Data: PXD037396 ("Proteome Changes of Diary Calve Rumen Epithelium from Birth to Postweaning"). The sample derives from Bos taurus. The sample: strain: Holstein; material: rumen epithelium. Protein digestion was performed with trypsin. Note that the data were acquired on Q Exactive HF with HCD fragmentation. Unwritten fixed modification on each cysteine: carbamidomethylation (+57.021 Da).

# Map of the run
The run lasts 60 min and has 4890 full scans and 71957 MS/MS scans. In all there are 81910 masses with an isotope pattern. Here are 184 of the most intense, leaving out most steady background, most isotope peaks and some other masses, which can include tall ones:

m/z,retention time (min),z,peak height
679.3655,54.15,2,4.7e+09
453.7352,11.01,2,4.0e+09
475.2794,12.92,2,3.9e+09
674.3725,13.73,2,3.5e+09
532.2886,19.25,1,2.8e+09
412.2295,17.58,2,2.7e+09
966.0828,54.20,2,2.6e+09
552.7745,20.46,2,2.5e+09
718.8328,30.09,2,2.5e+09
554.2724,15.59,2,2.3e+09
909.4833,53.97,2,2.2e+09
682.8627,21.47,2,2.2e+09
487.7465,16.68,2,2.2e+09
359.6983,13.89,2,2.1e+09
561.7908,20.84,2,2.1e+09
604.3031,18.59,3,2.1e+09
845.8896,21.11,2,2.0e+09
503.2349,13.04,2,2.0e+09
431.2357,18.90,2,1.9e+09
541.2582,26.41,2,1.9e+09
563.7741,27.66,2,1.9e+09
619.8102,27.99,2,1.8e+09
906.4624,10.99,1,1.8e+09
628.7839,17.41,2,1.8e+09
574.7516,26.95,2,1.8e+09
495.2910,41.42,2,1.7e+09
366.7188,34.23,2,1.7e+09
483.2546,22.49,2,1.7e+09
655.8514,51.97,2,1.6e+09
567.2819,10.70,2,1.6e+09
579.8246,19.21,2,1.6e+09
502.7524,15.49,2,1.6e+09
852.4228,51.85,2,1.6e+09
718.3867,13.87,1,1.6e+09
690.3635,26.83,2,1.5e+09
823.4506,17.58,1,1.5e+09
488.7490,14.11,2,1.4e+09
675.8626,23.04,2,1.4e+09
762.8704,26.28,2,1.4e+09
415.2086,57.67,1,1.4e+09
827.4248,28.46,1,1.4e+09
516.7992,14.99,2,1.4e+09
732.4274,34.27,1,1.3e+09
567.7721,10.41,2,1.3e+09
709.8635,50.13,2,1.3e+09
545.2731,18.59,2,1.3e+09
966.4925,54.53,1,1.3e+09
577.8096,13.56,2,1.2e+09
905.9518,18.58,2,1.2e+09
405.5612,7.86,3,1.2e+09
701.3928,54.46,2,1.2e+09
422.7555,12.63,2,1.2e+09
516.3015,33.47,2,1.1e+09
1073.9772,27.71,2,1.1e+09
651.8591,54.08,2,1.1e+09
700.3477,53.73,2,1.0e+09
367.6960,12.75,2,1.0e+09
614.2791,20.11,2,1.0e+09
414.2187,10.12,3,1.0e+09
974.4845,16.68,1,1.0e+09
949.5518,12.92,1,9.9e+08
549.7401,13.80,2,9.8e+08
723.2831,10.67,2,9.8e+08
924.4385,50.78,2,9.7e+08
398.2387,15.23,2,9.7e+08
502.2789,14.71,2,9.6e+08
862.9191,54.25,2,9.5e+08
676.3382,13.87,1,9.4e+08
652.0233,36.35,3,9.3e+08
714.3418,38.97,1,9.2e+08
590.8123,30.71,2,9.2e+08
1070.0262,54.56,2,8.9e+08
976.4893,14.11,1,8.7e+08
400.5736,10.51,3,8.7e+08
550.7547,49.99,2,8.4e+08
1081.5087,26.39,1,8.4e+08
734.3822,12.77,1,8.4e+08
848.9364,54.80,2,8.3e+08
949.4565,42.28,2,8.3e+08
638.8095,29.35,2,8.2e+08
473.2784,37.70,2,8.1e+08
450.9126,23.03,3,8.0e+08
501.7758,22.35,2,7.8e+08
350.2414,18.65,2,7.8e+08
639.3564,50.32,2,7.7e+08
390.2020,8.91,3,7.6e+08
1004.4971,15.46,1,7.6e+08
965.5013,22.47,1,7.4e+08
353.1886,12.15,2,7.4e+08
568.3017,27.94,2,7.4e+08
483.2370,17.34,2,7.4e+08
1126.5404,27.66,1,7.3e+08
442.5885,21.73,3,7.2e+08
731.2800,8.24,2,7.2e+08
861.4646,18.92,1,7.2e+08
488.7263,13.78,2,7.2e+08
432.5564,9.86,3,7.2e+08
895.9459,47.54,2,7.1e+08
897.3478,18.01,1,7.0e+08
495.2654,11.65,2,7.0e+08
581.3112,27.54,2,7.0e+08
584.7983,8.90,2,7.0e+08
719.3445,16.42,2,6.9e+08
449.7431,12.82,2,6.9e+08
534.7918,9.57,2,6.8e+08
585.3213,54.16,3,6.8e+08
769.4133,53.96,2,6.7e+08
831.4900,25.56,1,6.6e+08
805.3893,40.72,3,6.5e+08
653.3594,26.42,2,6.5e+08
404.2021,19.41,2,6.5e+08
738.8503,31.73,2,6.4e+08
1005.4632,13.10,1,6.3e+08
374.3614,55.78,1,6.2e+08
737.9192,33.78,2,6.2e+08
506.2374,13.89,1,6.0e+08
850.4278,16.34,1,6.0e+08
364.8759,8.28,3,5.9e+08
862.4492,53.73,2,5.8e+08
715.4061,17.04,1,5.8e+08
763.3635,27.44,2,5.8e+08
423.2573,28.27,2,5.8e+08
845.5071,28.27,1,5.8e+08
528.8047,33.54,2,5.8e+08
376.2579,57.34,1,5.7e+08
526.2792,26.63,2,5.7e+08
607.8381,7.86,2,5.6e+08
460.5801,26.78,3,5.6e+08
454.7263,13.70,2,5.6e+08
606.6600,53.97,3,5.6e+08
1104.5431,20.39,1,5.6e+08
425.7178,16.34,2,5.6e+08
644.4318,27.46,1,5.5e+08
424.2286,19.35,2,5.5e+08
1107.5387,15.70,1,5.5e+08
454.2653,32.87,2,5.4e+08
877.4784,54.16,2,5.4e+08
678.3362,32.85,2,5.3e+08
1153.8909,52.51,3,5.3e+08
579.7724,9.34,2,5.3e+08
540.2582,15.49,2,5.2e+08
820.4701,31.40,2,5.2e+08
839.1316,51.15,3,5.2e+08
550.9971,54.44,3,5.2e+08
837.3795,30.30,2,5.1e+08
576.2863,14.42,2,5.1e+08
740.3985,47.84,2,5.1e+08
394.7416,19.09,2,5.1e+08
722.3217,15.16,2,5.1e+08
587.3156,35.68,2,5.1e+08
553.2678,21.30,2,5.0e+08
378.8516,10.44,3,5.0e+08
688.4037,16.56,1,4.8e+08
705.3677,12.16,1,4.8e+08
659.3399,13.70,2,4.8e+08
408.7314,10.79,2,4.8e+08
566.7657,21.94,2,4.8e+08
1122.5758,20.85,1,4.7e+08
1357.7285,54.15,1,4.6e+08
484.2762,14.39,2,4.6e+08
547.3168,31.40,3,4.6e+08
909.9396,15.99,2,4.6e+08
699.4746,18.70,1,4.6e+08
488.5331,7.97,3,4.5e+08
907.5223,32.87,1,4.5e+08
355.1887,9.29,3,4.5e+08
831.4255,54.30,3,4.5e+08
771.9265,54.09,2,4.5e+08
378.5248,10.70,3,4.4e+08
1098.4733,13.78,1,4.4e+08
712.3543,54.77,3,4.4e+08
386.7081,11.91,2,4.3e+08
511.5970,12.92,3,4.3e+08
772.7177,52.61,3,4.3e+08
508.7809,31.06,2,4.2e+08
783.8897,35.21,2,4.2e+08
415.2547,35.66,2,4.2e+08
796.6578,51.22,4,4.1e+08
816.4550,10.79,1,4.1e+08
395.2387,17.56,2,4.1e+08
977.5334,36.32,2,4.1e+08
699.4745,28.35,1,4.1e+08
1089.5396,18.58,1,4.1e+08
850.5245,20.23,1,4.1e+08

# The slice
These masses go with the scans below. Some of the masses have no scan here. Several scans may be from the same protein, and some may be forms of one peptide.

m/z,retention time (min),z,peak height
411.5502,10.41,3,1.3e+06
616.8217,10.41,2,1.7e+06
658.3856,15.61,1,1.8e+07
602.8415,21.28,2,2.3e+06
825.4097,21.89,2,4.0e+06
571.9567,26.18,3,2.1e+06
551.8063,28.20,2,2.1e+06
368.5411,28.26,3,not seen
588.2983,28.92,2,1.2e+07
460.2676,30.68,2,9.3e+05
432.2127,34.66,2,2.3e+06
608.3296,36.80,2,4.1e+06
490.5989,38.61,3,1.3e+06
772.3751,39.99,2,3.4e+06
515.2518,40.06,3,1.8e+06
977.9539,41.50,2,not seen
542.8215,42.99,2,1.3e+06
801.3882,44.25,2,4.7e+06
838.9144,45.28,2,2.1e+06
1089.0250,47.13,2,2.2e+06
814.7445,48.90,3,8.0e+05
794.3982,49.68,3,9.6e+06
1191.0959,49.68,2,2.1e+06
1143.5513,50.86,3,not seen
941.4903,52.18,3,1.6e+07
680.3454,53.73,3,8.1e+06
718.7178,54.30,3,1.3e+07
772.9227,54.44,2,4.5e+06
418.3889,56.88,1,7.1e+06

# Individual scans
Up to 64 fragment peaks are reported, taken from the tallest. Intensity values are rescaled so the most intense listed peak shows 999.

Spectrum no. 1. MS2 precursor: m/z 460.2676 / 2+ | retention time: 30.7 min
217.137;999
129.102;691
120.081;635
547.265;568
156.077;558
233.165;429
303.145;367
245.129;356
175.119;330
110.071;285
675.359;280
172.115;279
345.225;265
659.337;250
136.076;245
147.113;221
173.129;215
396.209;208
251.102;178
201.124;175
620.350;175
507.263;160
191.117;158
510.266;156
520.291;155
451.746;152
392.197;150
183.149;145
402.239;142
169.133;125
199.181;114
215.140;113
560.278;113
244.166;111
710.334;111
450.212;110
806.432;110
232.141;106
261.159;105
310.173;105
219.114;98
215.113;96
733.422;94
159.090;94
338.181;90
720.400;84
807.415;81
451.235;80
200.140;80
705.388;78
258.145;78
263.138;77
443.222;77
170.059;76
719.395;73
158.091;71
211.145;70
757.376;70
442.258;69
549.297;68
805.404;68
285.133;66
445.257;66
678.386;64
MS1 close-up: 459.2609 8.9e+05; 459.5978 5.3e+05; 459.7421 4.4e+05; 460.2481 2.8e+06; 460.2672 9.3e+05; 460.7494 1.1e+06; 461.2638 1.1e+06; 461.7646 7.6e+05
Candidate peptides:
1. LSGIFPSAK (confident, 99%)
Protein: Transforming acidic coiled-coil containing protein 2 (TACC2, A0A3Q1N9Q2)
Matched peaks: 147.113 = y1; 402.239 = y4; 549.297 = y5; 719.395 = y7; 806.432 = y8; 201.124 = b2; 258.145 = b3; 129.102 = y1-18; 200.140 = y2-18; 173.129 = a2; 451.746 = prec-17^2; 120.081 = Imm-F

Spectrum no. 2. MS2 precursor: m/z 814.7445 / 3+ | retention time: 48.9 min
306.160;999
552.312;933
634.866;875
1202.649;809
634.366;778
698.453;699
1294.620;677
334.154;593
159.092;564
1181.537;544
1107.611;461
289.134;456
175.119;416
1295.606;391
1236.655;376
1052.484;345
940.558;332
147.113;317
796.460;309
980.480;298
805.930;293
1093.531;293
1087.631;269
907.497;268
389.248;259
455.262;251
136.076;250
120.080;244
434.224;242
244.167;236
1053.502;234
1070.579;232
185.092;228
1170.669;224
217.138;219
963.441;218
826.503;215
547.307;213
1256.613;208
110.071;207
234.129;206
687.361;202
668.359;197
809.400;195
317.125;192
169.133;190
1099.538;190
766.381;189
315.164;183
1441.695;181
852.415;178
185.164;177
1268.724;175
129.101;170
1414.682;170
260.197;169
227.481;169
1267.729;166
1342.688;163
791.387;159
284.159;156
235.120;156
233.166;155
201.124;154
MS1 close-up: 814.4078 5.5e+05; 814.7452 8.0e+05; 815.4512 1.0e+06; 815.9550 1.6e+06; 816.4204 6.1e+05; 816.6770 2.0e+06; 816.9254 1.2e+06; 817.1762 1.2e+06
Candidate peptides:
1. VISPTGNEAMVPSVCFTVPPPNK picked at isotope +1 (possible, 60%)
Protein: Dystonin (DST, A0AAA9SX66), if the peptide is right
Matched peaks: 147.113 = y1; 455.262 = y4; 552.312 = y5; 1342.688 = y12; 1099.538 = b11; 129.101 = y1-18; 634.366 = y6-17; 852.415 = b9-17; 185.164 = a2; 120.080 = Imm-F

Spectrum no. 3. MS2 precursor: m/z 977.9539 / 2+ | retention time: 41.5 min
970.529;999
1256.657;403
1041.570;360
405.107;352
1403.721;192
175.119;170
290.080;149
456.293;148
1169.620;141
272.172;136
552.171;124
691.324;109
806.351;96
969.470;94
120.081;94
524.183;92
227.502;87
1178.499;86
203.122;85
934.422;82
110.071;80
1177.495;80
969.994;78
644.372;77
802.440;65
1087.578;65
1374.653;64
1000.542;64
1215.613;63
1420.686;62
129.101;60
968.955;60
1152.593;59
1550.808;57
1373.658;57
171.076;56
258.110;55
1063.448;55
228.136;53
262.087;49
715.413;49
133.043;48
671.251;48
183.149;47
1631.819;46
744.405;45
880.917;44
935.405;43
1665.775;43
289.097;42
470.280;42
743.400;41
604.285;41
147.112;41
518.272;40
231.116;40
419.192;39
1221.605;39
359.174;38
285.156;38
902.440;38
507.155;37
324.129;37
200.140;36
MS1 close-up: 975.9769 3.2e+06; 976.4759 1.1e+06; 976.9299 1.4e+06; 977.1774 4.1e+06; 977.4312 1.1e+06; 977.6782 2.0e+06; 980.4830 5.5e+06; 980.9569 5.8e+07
Candidate peptides:
1. CEDFFSQAPASASTPALR (confident, 99%)
Protein: Dystonin (DST, A0AAA9SX66)
Matched peaks: 175.119 = y1; 456.293 = y4; 644.372 = y6; 715.413 = y7; 802.440 = y8; 970.529 = y10; 1041.570 = y11; 1169.620 = y12; 1256.657 = y13; 1403.721 = y14; 1550.808 = y15; 290.080 = b2; 405.107 = b3; 552.171 = b4; 1152.593 = y12-17; 133.043 = a1; 262.087 = a2; 524.183 = a4; 968.955 = prec-18^2; 120.081 = Imm-F

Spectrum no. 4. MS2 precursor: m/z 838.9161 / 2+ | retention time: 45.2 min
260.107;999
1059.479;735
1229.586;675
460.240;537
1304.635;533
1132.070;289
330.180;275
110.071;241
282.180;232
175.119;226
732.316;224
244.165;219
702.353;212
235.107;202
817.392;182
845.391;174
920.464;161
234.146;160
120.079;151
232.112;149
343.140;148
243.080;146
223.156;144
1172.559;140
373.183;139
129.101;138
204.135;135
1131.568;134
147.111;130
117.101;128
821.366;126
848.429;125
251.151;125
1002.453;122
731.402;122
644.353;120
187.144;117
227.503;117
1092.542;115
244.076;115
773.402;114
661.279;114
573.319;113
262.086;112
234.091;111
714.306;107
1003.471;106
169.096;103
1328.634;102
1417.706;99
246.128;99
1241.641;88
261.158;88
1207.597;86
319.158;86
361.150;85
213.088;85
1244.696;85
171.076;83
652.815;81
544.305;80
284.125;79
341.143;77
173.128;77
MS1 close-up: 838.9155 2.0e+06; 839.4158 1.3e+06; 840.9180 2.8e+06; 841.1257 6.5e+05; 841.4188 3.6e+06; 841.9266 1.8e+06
Candidate peptides:
1. VCLPDATFEALPESK (confident, 99%)
Protein: Transmembrane protease serine (LOC518437, E1BJM8)
Matched peaks: 147.111 = y1; 234.146 = y2; 460.240 = y4; 573.319 = y5; 644.353 = y6; 773.402 = y7; 920.464 = y8; 1092.542 = y10; 1207.597 = y11; 1304.635 = y12; 652.815 = y12^2; 1417.706 = y13; 260.107 = b2; 373.183 = b3; 129.101 = y1-18; 232.112 = a2; 282.180 = internal-ALP; 661.279 = internal-PDATFE; 120.079 = Imm-F
Apparently also in the isolation window: FSLVGIGGQDLNEGNR (2+), giving 175.119 = y1; 235.107 = b2; 731.402 = b8; 1002.453 = y9; 1059.479 = y10; 1172.559 = y11; 1328.634 = y13

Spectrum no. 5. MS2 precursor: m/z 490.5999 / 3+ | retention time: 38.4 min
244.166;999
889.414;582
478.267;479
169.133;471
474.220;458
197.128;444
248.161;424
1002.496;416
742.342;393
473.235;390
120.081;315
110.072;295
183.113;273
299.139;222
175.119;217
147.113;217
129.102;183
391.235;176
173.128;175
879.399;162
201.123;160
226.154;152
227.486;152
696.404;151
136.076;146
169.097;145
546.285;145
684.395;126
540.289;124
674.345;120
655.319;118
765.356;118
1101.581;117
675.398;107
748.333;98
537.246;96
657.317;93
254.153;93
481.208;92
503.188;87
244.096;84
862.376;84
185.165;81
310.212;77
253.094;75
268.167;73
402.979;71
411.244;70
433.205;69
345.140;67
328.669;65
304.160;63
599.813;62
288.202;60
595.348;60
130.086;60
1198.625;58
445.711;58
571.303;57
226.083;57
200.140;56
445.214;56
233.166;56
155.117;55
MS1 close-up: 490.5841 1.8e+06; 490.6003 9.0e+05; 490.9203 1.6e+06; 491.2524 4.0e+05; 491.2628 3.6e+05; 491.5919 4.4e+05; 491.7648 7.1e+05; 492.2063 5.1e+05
Candidate peptides:
1. LSAPVIFSDEVHR (probable, 90%)
Protein: Transmembrane protease serine (LOC518437, E1BJM8)
Matched peaks: 175.119 = y1; 411.244 = y3; 540.289 = y4; 655.319 = y5; 742.342 = y6; 889.414 = y7; 445.214 = y7^2; 1002.496 = y8; 1101.581 = y9; 1198.625 = y10; 599.813 = y10^2; 201.123 = b2; 183.113 = b2-18; 254.153 = b3-18; 173.128 = a2; 244.166 = a3; 169.097 = internal-AP; 169.133 = internal-PV-28; 197.128 = internal-PV; 268.167 = internal-APV; 310.212 = internal-PVI; 110.072 = Imm-H; 120.081 = Imm-F; 445.711 = y7^2 M+1

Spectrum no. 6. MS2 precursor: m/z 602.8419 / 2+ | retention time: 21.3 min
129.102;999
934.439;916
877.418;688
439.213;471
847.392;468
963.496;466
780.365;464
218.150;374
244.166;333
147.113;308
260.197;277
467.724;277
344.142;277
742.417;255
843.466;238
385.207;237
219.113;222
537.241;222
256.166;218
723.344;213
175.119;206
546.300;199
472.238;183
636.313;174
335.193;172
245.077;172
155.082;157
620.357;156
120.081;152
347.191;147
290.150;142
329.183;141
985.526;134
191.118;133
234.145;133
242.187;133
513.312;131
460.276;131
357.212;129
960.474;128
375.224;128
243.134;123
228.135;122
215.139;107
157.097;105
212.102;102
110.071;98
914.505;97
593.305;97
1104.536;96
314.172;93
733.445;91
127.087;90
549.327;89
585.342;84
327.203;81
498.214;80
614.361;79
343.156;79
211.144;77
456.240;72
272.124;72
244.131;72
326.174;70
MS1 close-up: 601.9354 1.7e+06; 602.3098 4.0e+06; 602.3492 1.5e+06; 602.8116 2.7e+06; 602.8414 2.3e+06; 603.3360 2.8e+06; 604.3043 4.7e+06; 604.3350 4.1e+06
Candidate peptides:
1. LKDDLATITSK (confident, 99%)
Protein: Dystonin (DST, A0AAA9SX66)
Matched peaks: 147.113 = y1; 234.145 = y2; 335.193 = y3; 549.327 = y5; 620.357 = y6; 733.445 = y7; 963.496 = y9; 546.300 = y10^2; 242.187 = b2; 357.212 = b3; 472.238 = b4; 129.102 = y1-18
Apparently also in the isolation window: VGIGPGSVCTTR (2+), giving 157.097 = b2; 175.119 = y1; 327.203 = b4; 537.241 = y4; 636.313 = y5; 723.344 = y6; 780.365 = y7; 877.418 = y8; 934.439 = y9

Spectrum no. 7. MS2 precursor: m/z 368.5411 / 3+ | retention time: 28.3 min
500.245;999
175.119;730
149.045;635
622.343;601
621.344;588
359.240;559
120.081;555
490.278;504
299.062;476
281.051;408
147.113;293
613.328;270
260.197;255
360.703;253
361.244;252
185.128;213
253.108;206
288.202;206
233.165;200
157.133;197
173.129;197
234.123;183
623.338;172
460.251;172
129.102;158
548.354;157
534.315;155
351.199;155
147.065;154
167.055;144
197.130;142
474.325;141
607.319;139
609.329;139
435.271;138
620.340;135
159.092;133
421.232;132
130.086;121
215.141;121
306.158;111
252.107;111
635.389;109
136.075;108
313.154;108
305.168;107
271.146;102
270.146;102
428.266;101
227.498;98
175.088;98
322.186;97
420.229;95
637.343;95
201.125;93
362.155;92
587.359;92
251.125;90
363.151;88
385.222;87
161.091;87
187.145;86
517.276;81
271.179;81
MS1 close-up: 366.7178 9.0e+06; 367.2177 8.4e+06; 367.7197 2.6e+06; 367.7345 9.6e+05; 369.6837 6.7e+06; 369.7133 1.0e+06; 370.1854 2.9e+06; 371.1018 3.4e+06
Candidate peptides:
1. LRDDIMALR picked at isotope +1 (confident, 99%)
Protein: Dystonin (DST, A0AAA9SX66)
Matched peaks: 175.119 = y1; 288.202 = y2; 359.240 = y3; 490.278 = y4; 385.222 = b3; 500.245 = b4; 613.328 = b5; 271.179 = y2-17

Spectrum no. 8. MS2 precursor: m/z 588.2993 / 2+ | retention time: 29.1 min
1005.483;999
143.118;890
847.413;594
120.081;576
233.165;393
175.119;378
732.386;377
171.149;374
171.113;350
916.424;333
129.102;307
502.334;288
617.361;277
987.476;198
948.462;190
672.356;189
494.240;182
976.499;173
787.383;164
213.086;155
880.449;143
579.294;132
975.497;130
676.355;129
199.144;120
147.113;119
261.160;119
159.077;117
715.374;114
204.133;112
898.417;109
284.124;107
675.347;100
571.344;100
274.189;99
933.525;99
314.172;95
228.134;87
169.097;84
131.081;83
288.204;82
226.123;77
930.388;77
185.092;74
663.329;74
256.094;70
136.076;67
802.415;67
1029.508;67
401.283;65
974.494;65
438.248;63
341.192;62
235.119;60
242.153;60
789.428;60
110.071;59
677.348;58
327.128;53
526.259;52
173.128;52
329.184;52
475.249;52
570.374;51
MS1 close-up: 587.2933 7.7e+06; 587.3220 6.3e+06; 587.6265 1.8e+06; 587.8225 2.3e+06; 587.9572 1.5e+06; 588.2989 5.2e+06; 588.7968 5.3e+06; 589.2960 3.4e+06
Candidate peptides:
1. GLGTDDDTLIR (confident, 99%)
Protein: Annexin A4 (ANXA4, P13214)
Matched peaks: 175.119 = y1; 288.204 = y2; 401.283 = y3; 502.334 = y4; 617.361 = y5; 732.386 = y6; 847.413 = y7; 948.462 = y8; 1005.483 = y9; 171.113 = b2; 228.134 = b3; 329.184 = b4; 987.476 = y9-18; 494.240 = y9-18^2; 143.118 = a2; 579.294 = prec-18^2; 131.081 = internal-GT-28; 159.077 = internal-GT

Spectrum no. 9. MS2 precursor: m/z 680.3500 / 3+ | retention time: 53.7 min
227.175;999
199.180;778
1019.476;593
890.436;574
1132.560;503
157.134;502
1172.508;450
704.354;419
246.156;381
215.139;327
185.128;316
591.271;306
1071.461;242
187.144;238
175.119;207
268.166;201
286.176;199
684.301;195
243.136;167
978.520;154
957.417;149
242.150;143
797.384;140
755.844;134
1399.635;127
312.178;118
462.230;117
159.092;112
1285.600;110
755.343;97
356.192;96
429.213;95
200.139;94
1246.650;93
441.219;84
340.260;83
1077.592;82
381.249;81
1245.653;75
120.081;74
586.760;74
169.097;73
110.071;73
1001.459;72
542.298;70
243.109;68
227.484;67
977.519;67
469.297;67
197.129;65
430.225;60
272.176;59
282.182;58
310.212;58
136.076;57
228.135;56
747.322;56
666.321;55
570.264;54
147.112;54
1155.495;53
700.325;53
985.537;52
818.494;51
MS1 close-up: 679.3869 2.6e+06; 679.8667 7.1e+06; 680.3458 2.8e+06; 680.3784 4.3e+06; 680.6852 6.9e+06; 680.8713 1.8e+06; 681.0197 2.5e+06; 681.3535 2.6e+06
Candidate peptides:
1. ALTLLQNITNCLNEEHR (confident, 99%)
Protein: Armadillo repeat containing 10 (ARMC10, A0ABI0NM64)
Matched peaks: 175.119 = y1; 312.178 = y2; 441.219 = y3; 570.264 = y4; 684.301 = y5; 797.384 = y6; 957.417 = y7; 1071.461 = y8; 1172.508 = y9; 586.760 = y9^2; 1285.600 = y10; 1399.635 = y11; 700.325 = y11^2; 185.128 = b2; 286.176 = b3; 1155.495 = y9-17; 755.343 = y12-18^2; 755.844 = y12-17^2; 268.166 = b3-18; 381.249 = b4-18; 157.134 = a2; 356.192 = internal-LQN; 110.071 = Imm-H
Apparently also in the isolation window: ILIEWLETDAR (2+), giving 227.175 = b2; 246.156 = y2; 340.260 = b3; 462.230 = y4; 591.271 = y5; 704.354 = y6; 890.436 = y7; 1019.476 = y8; 1132.560 = y9; 1245.653 = y10

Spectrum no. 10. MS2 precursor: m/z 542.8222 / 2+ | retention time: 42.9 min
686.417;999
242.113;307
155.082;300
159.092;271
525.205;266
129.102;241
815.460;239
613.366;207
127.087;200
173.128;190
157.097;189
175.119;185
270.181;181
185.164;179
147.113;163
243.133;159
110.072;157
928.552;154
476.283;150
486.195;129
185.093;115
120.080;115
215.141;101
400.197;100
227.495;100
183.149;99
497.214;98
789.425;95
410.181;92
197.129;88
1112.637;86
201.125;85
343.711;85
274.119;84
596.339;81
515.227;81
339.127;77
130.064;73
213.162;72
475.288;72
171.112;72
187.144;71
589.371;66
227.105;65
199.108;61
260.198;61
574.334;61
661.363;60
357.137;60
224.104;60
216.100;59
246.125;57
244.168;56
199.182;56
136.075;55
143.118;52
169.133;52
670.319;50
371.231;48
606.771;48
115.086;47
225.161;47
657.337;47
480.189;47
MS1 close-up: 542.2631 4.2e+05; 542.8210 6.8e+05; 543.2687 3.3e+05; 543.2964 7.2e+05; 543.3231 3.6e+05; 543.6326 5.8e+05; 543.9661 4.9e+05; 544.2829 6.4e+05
Candidate peptides:
1. GVLEPLTSLR (confident, 99%)
Protein: Tetratricopeptide repeat, ankyrin repeat and coiled-coil containing 1 (TANC1, G3X6E6)
Matched peaks: 175.119 = y1; 476.283 = y4; 589.371 = y5; 686.417 = y6; 343.711 = y6^2; 815.460 = y7; 928.552 = y8; 157.097 = b2; 270.181 = b3; 129.102 = a2
Apparently also in the isolation window: KGISLNPEQWSQLK (3+), giving 147.113 = y1; 260.198 = y2; 475.288 = y4; 613.366 = b6; 661.363 = y5; 789.425 = y6

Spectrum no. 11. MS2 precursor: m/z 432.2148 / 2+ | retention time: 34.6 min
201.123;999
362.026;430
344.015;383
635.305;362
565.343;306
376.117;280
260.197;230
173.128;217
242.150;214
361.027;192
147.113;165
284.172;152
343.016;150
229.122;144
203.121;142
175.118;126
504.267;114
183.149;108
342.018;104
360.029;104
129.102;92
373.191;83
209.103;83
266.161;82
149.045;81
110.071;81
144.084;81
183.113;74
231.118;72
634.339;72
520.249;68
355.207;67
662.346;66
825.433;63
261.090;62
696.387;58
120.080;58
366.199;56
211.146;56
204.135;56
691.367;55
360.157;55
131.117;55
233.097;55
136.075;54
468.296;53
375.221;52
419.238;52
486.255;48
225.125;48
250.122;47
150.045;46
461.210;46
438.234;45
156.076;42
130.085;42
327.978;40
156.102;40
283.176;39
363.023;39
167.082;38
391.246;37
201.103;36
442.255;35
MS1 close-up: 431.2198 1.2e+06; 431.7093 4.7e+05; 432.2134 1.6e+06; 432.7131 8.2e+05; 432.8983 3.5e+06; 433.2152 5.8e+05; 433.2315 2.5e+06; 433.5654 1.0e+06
Candidate peptides:
1. DLMEDLK (confident, 99%)
Protein: a variant or close relative of Annexin A4 (ANXA4, P13214)
Matched peaks: 147.113 = y1; 260.197 = y2; 375.221 = y3; 504.267 = y4; 635.305 = y5; 229.122 = b2; 360.157 = b3; 129.102 = y1-18; 130.085 = y1-17; 486.255 = y4-18; 201.123 = a2; 376.117 = internal-MED
Apparently also in the isolation window: LQMVEMPLAHK (3+), giving 242.150 = b2; 284.172 = y2; 355.207 = y3; 373.191 = b3; 468.296 = y4; 565.343 = y5; 696.387 = y6; 825.433 = y7

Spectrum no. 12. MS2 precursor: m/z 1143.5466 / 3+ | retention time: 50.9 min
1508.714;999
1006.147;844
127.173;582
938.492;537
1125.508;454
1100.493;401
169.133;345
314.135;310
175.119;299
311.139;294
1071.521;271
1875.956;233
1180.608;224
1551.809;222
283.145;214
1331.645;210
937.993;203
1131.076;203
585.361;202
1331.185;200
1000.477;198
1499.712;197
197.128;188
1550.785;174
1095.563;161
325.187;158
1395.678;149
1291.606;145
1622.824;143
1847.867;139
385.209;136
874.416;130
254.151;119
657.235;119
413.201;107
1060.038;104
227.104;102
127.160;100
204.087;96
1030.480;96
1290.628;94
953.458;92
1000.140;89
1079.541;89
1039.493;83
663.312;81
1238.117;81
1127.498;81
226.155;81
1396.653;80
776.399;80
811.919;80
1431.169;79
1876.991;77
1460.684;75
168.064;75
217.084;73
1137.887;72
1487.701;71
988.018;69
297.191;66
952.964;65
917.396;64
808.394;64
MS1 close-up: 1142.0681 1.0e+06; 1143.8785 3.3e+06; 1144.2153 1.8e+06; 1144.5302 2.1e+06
Candidate peptides:
1. TDPVPEEGEDVAATIGATETLSEEEREELRR (probable, 90%)
Protein: Tumor protein D52 (TPD52, A0AAA9SGV5)
Matched peaks: 175.119 = y1; 952.964 = y16^2; 1060.038 = y18^2; 1095.563 = y19^2; 1131.076 = y20^2; 1180.608 = y21^2; 1238.117 = y22^2; 1395.678 = y25^2; 1508.714 = y27^2; 1071.521 = y29^3; 217.084 = b2; 314.135 = b3; 413.201 = b4; 1499.712 = y27-18^2; 385.209 = a4; 1137.887 = prec-17^3; 657.235 = internal-PEEGED; 953.458 = y16^2 M+1

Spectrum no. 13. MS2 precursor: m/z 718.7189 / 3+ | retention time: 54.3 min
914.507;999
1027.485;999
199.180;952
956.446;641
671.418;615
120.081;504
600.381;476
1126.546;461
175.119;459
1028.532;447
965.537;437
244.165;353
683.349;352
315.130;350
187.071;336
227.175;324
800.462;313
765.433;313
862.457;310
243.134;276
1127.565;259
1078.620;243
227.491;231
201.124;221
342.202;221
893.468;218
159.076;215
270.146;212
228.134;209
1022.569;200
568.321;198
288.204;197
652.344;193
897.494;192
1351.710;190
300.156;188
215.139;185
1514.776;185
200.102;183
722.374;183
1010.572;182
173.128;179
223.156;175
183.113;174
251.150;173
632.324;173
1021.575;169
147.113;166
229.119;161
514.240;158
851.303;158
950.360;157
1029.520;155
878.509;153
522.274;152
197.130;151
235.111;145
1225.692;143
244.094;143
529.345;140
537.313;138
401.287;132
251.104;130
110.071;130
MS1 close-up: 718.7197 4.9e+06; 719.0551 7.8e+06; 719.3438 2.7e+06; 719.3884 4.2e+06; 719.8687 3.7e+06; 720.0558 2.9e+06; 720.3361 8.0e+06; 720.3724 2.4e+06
Candidate peptides:
1. LLDAQVDSSFLSLLDGHVPK (confident, 99%)
Protein: Armadillo repeat containing 10 (ARMC10, A0ABI0NM64)
Matched peaks: 147.113 = y1; 244.165 = y2; 537.313 = y5; 652.344 = y6; 765.433 = y7; 878.509 = y8; 965.537 = y9; 1078.620 = y10; 1225.692 = y11; 1514.776 = y14; 227.175 = b2; 342.202 = b3; 862.457 = y16-18^2; 199.180 = a2; 300.156 = internal-LDA; 315.130 = internal-DAQ; 110.071 = Imm-H; 120.081 = Imm-F
Apparently also in the isolation window: HILGFDTGDAVLNEAAQILR (3+), giving 175.119 = y1; 251.150 = b2; 288.204 = y2; 401.287 = y3; 529.345 = y4; 568.321 = b5; 600.381 = y5; 671.418 = y6; 683.349 = b6; 800.462 = y7; 914.507 = y8; 956.446 = b9; 1027.485 = b10; 1126.546 = b11

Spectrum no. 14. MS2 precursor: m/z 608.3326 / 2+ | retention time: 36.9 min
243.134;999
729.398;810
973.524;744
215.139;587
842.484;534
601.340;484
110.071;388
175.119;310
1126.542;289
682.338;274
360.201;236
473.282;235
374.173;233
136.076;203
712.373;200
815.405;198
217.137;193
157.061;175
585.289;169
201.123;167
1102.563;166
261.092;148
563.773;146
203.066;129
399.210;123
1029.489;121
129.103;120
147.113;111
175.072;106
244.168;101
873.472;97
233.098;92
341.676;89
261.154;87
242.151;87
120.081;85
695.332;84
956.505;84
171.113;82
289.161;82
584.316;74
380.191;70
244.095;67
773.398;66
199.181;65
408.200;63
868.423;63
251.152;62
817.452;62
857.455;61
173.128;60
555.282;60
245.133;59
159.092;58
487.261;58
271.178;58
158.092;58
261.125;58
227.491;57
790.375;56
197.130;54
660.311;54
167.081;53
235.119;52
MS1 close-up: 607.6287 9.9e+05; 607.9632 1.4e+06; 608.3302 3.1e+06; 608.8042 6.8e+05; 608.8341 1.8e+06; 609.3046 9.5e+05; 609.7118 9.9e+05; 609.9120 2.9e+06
Candidate peptides:
1. LEMLQQIANR (confident, 99%)
Protein: Dystonin (DST, A0AAA9SX66)
Matched peaks: 175.119 = y1; 289.161 = y2; 360.201 = y3; 473.282 = y4; 601.340 = y5; 729.398 = y6; 842.484 = y7; 973.524 = y8; 1102.563 = y9; 243.134 = b2; 374.173 = b3; 487.261 = b4; 158.092 = y1-17; 584.316 = y5-17; 712.373 = y6-17; 956.505 = y8-17; 215.139 = a2; 217.137 = internal-ML-28; 242.151 = internal-LQ; 245.133 = internal-ML; 261.092 = internal-EM

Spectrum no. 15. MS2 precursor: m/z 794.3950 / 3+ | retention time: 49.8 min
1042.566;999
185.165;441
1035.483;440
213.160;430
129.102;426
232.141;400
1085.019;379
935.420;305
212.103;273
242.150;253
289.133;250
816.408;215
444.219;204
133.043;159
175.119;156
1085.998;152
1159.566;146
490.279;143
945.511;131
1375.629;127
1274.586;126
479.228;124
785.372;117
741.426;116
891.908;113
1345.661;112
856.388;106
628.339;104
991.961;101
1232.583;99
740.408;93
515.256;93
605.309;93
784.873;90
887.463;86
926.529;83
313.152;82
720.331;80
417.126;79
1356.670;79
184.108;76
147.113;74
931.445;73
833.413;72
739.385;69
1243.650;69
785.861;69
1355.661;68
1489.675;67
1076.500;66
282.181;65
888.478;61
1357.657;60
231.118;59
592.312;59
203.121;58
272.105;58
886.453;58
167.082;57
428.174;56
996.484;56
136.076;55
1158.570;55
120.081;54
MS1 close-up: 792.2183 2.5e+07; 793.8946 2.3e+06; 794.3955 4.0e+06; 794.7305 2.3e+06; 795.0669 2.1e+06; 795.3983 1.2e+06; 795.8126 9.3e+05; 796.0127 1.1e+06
Candidate peptides:
1. VLVSLSAGGRDESNYLDDALMR (confident, 99%)
Protein: Annexin A4 (ANXA4, P13214)
Matched peaks: 175.119 = y1; 490.279 = y4; 605.309 = y5; 720.331 = y6; 833.413 = y7; 996.484 = y8; 856.388 = y15^2; 891.908 = y16^2; 935.420 = y17^2; 991.961 = y18^2; 1035.483 = y19^2; 1085.019 = y20^2; 213.160 = b2; 289.133 = y2-17; 1076.500 = y20-17^2; 185.165 = a2; 136.076 = Imm-Y

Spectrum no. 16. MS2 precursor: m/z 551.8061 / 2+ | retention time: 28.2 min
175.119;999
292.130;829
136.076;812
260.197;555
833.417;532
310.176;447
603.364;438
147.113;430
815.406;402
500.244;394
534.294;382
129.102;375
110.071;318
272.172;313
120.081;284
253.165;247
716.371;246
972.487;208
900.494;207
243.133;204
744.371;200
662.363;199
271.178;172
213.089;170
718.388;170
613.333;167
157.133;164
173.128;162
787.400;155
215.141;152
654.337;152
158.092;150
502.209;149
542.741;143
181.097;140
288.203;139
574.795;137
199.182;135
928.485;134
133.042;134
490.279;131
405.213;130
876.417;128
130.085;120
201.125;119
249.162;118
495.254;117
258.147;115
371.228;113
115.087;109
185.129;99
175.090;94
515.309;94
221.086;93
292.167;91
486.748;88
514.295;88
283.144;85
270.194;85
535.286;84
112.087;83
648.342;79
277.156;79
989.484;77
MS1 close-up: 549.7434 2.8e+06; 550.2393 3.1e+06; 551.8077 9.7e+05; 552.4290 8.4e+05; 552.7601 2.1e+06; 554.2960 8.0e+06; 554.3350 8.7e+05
Candidate peptides:
1. LRDDIMALR (confident, 99%)
Protein: Dystonin (DST, A0AAA9SX66)
Matched peaks: 175.119 = y1; 288.203 = y2; 490.279 = y4; 603.364 = y5; 718.388 = y6; 833.417 = y7; 270.194 = b2; 500.244 = b4; 613.333 = b5; 744.371 = b6; 815.406 = b7; 928.485 = b8; 158.092 = y1-17; 271.178 = y2-17; 972.487 = y8-17; 486.748 = y8-17^2; 253.165 = b2-17; 716.371 = a6; 900.494 = a8; 112.087 = Imm-R-17

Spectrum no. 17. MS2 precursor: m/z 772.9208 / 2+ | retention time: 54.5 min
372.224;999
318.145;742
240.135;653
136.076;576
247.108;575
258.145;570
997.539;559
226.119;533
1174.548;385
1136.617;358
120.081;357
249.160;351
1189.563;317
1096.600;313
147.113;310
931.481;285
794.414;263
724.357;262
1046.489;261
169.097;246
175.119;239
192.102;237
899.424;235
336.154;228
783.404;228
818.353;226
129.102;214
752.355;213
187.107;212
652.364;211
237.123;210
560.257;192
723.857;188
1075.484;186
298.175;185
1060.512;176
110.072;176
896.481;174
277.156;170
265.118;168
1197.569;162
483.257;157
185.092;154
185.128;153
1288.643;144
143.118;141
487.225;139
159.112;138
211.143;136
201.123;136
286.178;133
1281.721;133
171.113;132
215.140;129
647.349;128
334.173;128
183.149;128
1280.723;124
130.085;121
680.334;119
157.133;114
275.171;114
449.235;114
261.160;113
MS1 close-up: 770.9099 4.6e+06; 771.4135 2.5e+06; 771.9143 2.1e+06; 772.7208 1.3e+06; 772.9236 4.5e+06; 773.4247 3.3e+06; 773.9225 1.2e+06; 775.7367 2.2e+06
Candidate peptides:
1. YTALVTLMTQYIK (confident, 99%)
Protein: Dystonin (DST, A0AAA9SX66)
Matched peaks: 147.113 = y1; 652.364 = y5; 783.404 = y6; 896.481 = y7; 997.539 = y8; 1096.600 = y9; 1280.723 = y11; 265.118 = b2; 336.154 = b3; 449.235 = b4; 129.102 = y1-18; 130.085 = y1-17; 247.108 = b2-18; 318.145 = b3-18; 237.123 = a2; 286.178 = internal-TAL; 136.076 = Imm-Y; 1281.721 = y11 M+1

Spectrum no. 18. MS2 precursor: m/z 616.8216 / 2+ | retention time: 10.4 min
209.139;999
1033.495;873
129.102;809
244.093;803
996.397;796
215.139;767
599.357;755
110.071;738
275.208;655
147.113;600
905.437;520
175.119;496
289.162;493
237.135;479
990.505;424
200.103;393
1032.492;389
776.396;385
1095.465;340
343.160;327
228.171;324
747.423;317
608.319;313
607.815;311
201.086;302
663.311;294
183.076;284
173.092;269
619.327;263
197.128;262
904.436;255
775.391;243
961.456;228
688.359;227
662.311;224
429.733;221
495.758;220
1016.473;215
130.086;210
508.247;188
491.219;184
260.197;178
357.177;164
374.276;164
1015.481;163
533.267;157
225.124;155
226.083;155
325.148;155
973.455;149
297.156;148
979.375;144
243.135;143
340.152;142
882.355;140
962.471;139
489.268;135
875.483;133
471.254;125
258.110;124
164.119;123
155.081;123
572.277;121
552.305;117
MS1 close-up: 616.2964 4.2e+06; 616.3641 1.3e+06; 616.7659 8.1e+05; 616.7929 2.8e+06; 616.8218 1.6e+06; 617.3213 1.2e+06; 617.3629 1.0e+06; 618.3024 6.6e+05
Candidate peptides:
1. ELDQKEETIK (confident, 99%)
Protein: Dystonin (DST, A0AAA9SX66)
Matched peaks: 147.113 = y1; 260.197 = y2; 619.327 = y5; 747.423 = y6; 875.483 = y7; 990.505 = y8; 495.758 = y8^2; 552.305 = y9^2; 243.135 = b2; 973.455 = b8; 129.102 = y1-18; 130.086 = y1-17; 429.733 = y7-17^2; 225.124 = b2-18; 340.152 = b3-18; 215.139 = a2; 607.815 = prec-18^2; 608.319 = prec-17^2; 357.177 = internal-LDQ
Apparently also in the isolation window: AQQELEEQTR (2+), giving 175.119 = y1; 200.103 = b2; 533.267 = y4; 662.311 = y5; 775.391 = y6; 904.436 = y7; 1032.492 = y8

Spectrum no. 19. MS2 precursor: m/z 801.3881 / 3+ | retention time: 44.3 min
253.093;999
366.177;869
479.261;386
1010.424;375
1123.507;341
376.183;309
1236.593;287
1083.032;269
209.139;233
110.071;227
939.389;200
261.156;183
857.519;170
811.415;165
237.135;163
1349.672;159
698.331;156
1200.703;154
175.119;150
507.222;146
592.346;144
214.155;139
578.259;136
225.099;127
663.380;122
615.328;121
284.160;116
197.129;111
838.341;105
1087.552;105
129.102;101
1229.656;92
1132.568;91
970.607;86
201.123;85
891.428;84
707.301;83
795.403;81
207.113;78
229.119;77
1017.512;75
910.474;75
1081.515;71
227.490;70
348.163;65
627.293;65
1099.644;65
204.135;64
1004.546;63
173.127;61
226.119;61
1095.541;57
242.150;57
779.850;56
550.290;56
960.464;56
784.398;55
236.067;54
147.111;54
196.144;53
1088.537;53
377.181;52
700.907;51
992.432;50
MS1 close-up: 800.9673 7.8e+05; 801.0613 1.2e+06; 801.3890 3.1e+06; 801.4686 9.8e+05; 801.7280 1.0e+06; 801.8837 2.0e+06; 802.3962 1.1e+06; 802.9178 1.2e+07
Candidate peptides:
1. QIEITIFKDDECVLANNSHR (probable, 90%)
Protein: Dystonin (DST, A0AAA9SX66)
Matched peaks: 175.119 = y1; 627.293 = y5; 698.331 = y6; 811.415 = y7; 910.474 = y8; 242.150 = b2; 214.155 = a2; 110.071 = Imm-H

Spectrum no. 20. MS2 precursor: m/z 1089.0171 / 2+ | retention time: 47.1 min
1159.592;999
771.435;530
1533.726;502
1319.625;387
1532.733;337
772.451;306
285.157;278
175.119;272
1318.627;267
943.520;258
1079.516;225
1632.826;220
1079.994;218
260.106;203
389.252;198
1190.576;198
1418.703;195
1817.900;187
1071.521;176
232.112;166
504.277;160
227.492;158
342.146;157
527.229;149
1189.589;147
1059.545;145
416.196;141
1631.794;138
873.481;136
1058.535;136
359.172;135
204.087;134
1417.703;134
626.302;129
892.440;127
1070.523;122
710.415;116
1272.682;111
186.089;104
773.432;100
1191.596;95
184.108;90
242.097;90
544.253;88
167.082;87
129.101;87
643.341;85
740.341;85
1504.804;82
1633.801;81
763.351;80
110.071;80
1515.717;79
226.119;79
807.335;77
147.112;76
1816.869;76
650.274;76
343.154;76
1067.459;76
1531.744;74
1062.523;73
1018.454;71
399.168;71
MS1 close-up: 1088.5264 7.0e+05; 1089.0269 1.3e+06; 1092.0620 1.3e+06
Candidate peptides:
1. AEGENEFQIPGISGSASDQLK (probable, 90%)
Protein: Spartin (SPART, A0JNJ3)
Matched peaks: 147.112 = y1; 892.440 = y9; 1062.523 = y11; 1159.592 = y12; 1272.682 = y13; 1018.454 = b9; 129.101 = y1-18; 643.341 = y6-18

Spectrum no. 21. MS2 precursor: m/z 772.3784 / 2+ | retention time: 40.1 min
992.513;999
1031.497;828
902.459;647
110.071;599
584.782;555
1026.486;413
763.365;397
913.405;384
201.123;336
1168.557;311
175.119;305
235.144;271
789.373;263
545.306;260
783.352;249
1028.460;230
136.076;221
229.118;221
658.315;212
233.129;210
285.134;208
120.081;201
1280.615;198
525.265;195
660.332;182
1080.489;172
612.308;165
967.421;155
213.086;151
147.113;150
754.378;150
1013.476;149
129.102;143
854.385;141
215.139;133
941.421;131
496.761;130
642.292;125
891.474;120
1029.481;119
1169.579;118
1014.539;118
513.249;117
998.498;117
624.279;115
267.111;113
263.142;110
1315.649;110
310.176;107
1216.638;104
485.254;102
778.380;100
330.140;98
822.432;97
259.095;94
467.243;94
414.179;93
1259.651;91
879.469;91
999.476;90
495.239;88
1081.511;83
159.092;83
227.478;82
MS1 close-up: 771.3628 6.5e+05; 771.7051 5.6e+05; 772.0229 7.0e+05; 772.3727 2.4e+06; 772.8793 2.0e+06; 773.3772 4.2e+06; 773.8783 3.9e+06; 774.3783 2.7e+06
Candidate peptides:
1. EVFHELEDELQR (probable, 90%)
Protein: Dystonin (DST, A0AAA9SX66)
Matched peaks: 175.119 = y1; 545.306 = y4; 660.332 = y5; 789.373 = y6; 902.459 = y7; 1031.497 = y8; 1168.557 = y9; 584.782 = y9^2; 658.315 = y10^2; 229.118 = b2; 513.249 = b4; 642.292 = b5; 1013.476 = y8-18; 495.239 = b4-18; 624.279 = b5-18; 201.123 = a2; 485.254 = a4; 763.365 = prec-18^2; 285.134 = internal-FH; 414.179 = internal-FHE; 110.071 = Imm-H; 120.081 = Imm-F

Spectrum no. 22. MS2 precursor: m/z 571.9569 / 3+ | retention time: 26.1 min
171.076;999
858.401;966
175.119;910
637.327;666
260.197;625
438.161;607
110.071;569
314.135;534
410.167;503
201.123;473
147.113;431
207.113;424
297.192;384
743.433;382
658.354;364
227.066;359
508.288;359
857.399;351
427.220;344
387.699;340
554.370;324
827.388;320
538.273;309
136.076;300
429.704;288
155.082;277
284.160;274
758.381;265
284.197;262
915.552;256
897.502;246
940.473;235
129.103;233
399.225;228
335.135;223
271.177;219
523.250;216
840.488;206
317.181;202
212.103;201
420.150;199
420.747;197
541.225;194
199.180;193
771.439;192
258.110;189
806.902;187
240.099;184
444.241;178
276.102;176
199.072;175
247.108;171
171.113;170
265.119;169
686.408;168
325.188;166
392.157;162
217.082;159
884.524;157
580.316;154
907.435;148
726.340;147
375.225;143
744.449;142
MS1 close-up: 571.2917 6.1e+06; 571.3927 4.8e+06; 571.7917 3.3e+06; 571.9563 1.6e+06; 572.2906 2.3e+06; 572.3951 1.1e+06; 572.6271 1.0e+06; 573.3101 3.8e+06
Candidate peptides:
1. TPLERDDLHESVFR (confident, 99%)
Protein: Dystonin (DST, A0AAA9SX66)
Matched peaks: 175.119 = y1; 508.288 = y4; 637.327 = y5; 387.699 = y6^2; 444.241 = y7^2; 758.381 = y12^2; 806.902 = y13^2; 538.273 = y13^3; 827.388 = b7; 940.473 = b8; 171.113 = a2; 284.197 = a3; 726.340 = internal-PLERDD; 110.071 = Imm-H
Apparently also in the isolation window: EDGPGIPTDIK (2+), giving 147.113 = y1; 260.197 = y2; 375.225 = y3; 686.408 = y6; 743.433 = y7; 840.488 = y8; 897.502 = y9

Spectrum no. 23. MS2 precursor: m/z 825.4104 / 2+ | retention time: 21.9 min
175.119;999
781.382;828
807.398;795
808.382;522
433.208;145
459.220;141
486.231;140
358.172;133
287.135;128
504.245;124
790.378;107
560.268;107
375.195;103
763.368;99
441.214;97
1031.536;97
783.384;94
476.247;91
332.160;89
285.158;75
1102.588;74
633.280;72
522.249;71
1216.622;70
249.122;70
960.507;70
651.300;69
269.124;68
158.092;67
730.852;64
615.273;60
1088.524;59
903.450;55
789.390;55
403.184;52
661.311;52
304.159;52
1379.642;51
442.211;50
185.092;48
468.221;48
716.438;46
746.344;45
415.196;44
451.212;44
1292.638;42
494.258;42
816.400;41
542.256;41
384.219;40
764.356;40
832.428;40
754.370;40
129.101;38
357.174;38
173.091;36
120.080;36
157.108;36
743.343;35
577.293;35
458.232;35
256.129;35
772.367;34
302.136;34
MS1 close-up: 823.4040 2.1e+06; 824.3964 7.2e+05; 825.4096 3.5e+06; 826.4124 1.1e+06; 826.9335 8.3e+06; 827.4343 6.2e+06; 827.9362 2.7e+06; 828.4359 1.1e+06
Candidate peptides:
1. AASGFNAAEDAQTLRK (probable, 90%)
Protein: Annexin A4 (ANXA4, P13214)
Matched peaks: 716.438 = y6; 960.507 = y8; 1031.536 = y9; 1102.588 = y10; 1216.622 = y11; 754.370 = y14^2; 287.135 = b4; 129.101 = y1-18; 781.382 = y15-17^2; 269.124 = b4-18; 816.400 = prec-18^2; 120.080 = Imm-F

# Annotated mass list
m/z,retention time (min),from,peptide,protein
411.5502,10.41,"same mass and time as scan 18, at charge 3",ELDQKEETIK,DST
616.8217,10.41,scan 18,ELDQKEETIK,DST
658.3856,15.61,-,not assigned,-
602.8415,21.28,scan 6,LKDDLATITSK,DST
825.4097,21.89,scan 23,AASGFNAAEDAQTLRK,ANXA4
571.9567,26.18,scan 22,TPLERDDLHESVFR,DST
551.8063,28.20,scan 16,LRDDIMALR,DST
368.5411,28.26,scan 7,LRDDIMALR picked at isotope +1,DST
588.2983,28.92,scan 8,GLGTDDDTLIR,ANXA4
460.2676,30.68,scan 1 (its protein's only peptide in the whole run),LSGIFPSAK,TACC2 (rests on one peptide)
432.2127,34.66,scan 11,DLMEDLK,a variant or close relative of ANXA4
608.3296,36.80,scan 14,LEMLQQIANR,DST
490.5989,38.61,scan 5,LSAPVIFSDEVHR,Transmembrane protease serine (E1BJM8)
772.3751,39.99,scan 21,EVFHELEDELQR,DST
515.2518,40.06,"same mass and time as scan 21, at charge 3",EVFHELEDELQR,DST
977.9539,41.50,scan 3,CEDFFSQAPASASTPALR,DST
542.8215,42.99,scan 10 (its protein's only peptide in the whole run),GVLEPLTSLR,TANC1 (rests on one peptide)
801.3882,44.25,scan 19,QIEITIFKDDECVLANNSHR,DST
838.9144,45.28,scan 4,VCLPDATFEALPESK,Transmembrane protease serine (E1BJM8)
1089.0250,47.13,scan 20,AEGENEFQIPGISGSASDQLK,SPART
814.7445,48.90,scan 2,VISPTGNEAMVPSVCFTVPPPNK picked at isotope +1 (uncertain),"DST, if the peptide is right"
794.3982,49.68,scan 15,VLVSLSAGGRDESNYLDDALMR,ANXA4
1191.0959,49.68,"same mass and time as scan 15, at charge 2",VLVSLSAGGRDESNYLDDALMR,ANXA4
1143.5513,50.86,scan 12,TDPVPEEGEDVAATIGATETLSEEEREELRR,TPD52
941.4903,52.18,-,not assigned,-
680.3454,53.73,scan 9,ALTLLQNITNCLNEEHR,ARMC10
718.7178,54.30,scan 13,LLDAQVDSSFLSLLDGHVPK,ARMC10
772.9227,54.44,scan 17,YTALVTLMTQYIK,DST
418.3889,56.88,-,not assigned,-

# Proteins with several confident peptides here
- Scans 3, 6, 7, 14, 16, 17, 18, 19, 21 and 22: 9 peptides of Dystonin (DST, A0AAA9SX66). These scans cover residues 57-66, 143-151, 421-430, 574-593, 766-779, 793-821, 901-912 and 1081-1093 of its 7267 residues. Scan 2 may belong here too.
- Scans 4 and 5: 2 peptides of Transmembrane protease serine (LOC518437, E1BJM8). These scans cover residues 278-305 of its 418 residues.
- Scans 8, 11, 15 and 23: 4 peptides of Annexin A4 (ANXA4, P13214) or of its close relatives.
- Scans 9 and 13: 2 peptides of Armadillo repeat containing 10 (ARMC10, A0ABI0NM64). These scans cover residues 220-239 and 245-261 of its 307 residues.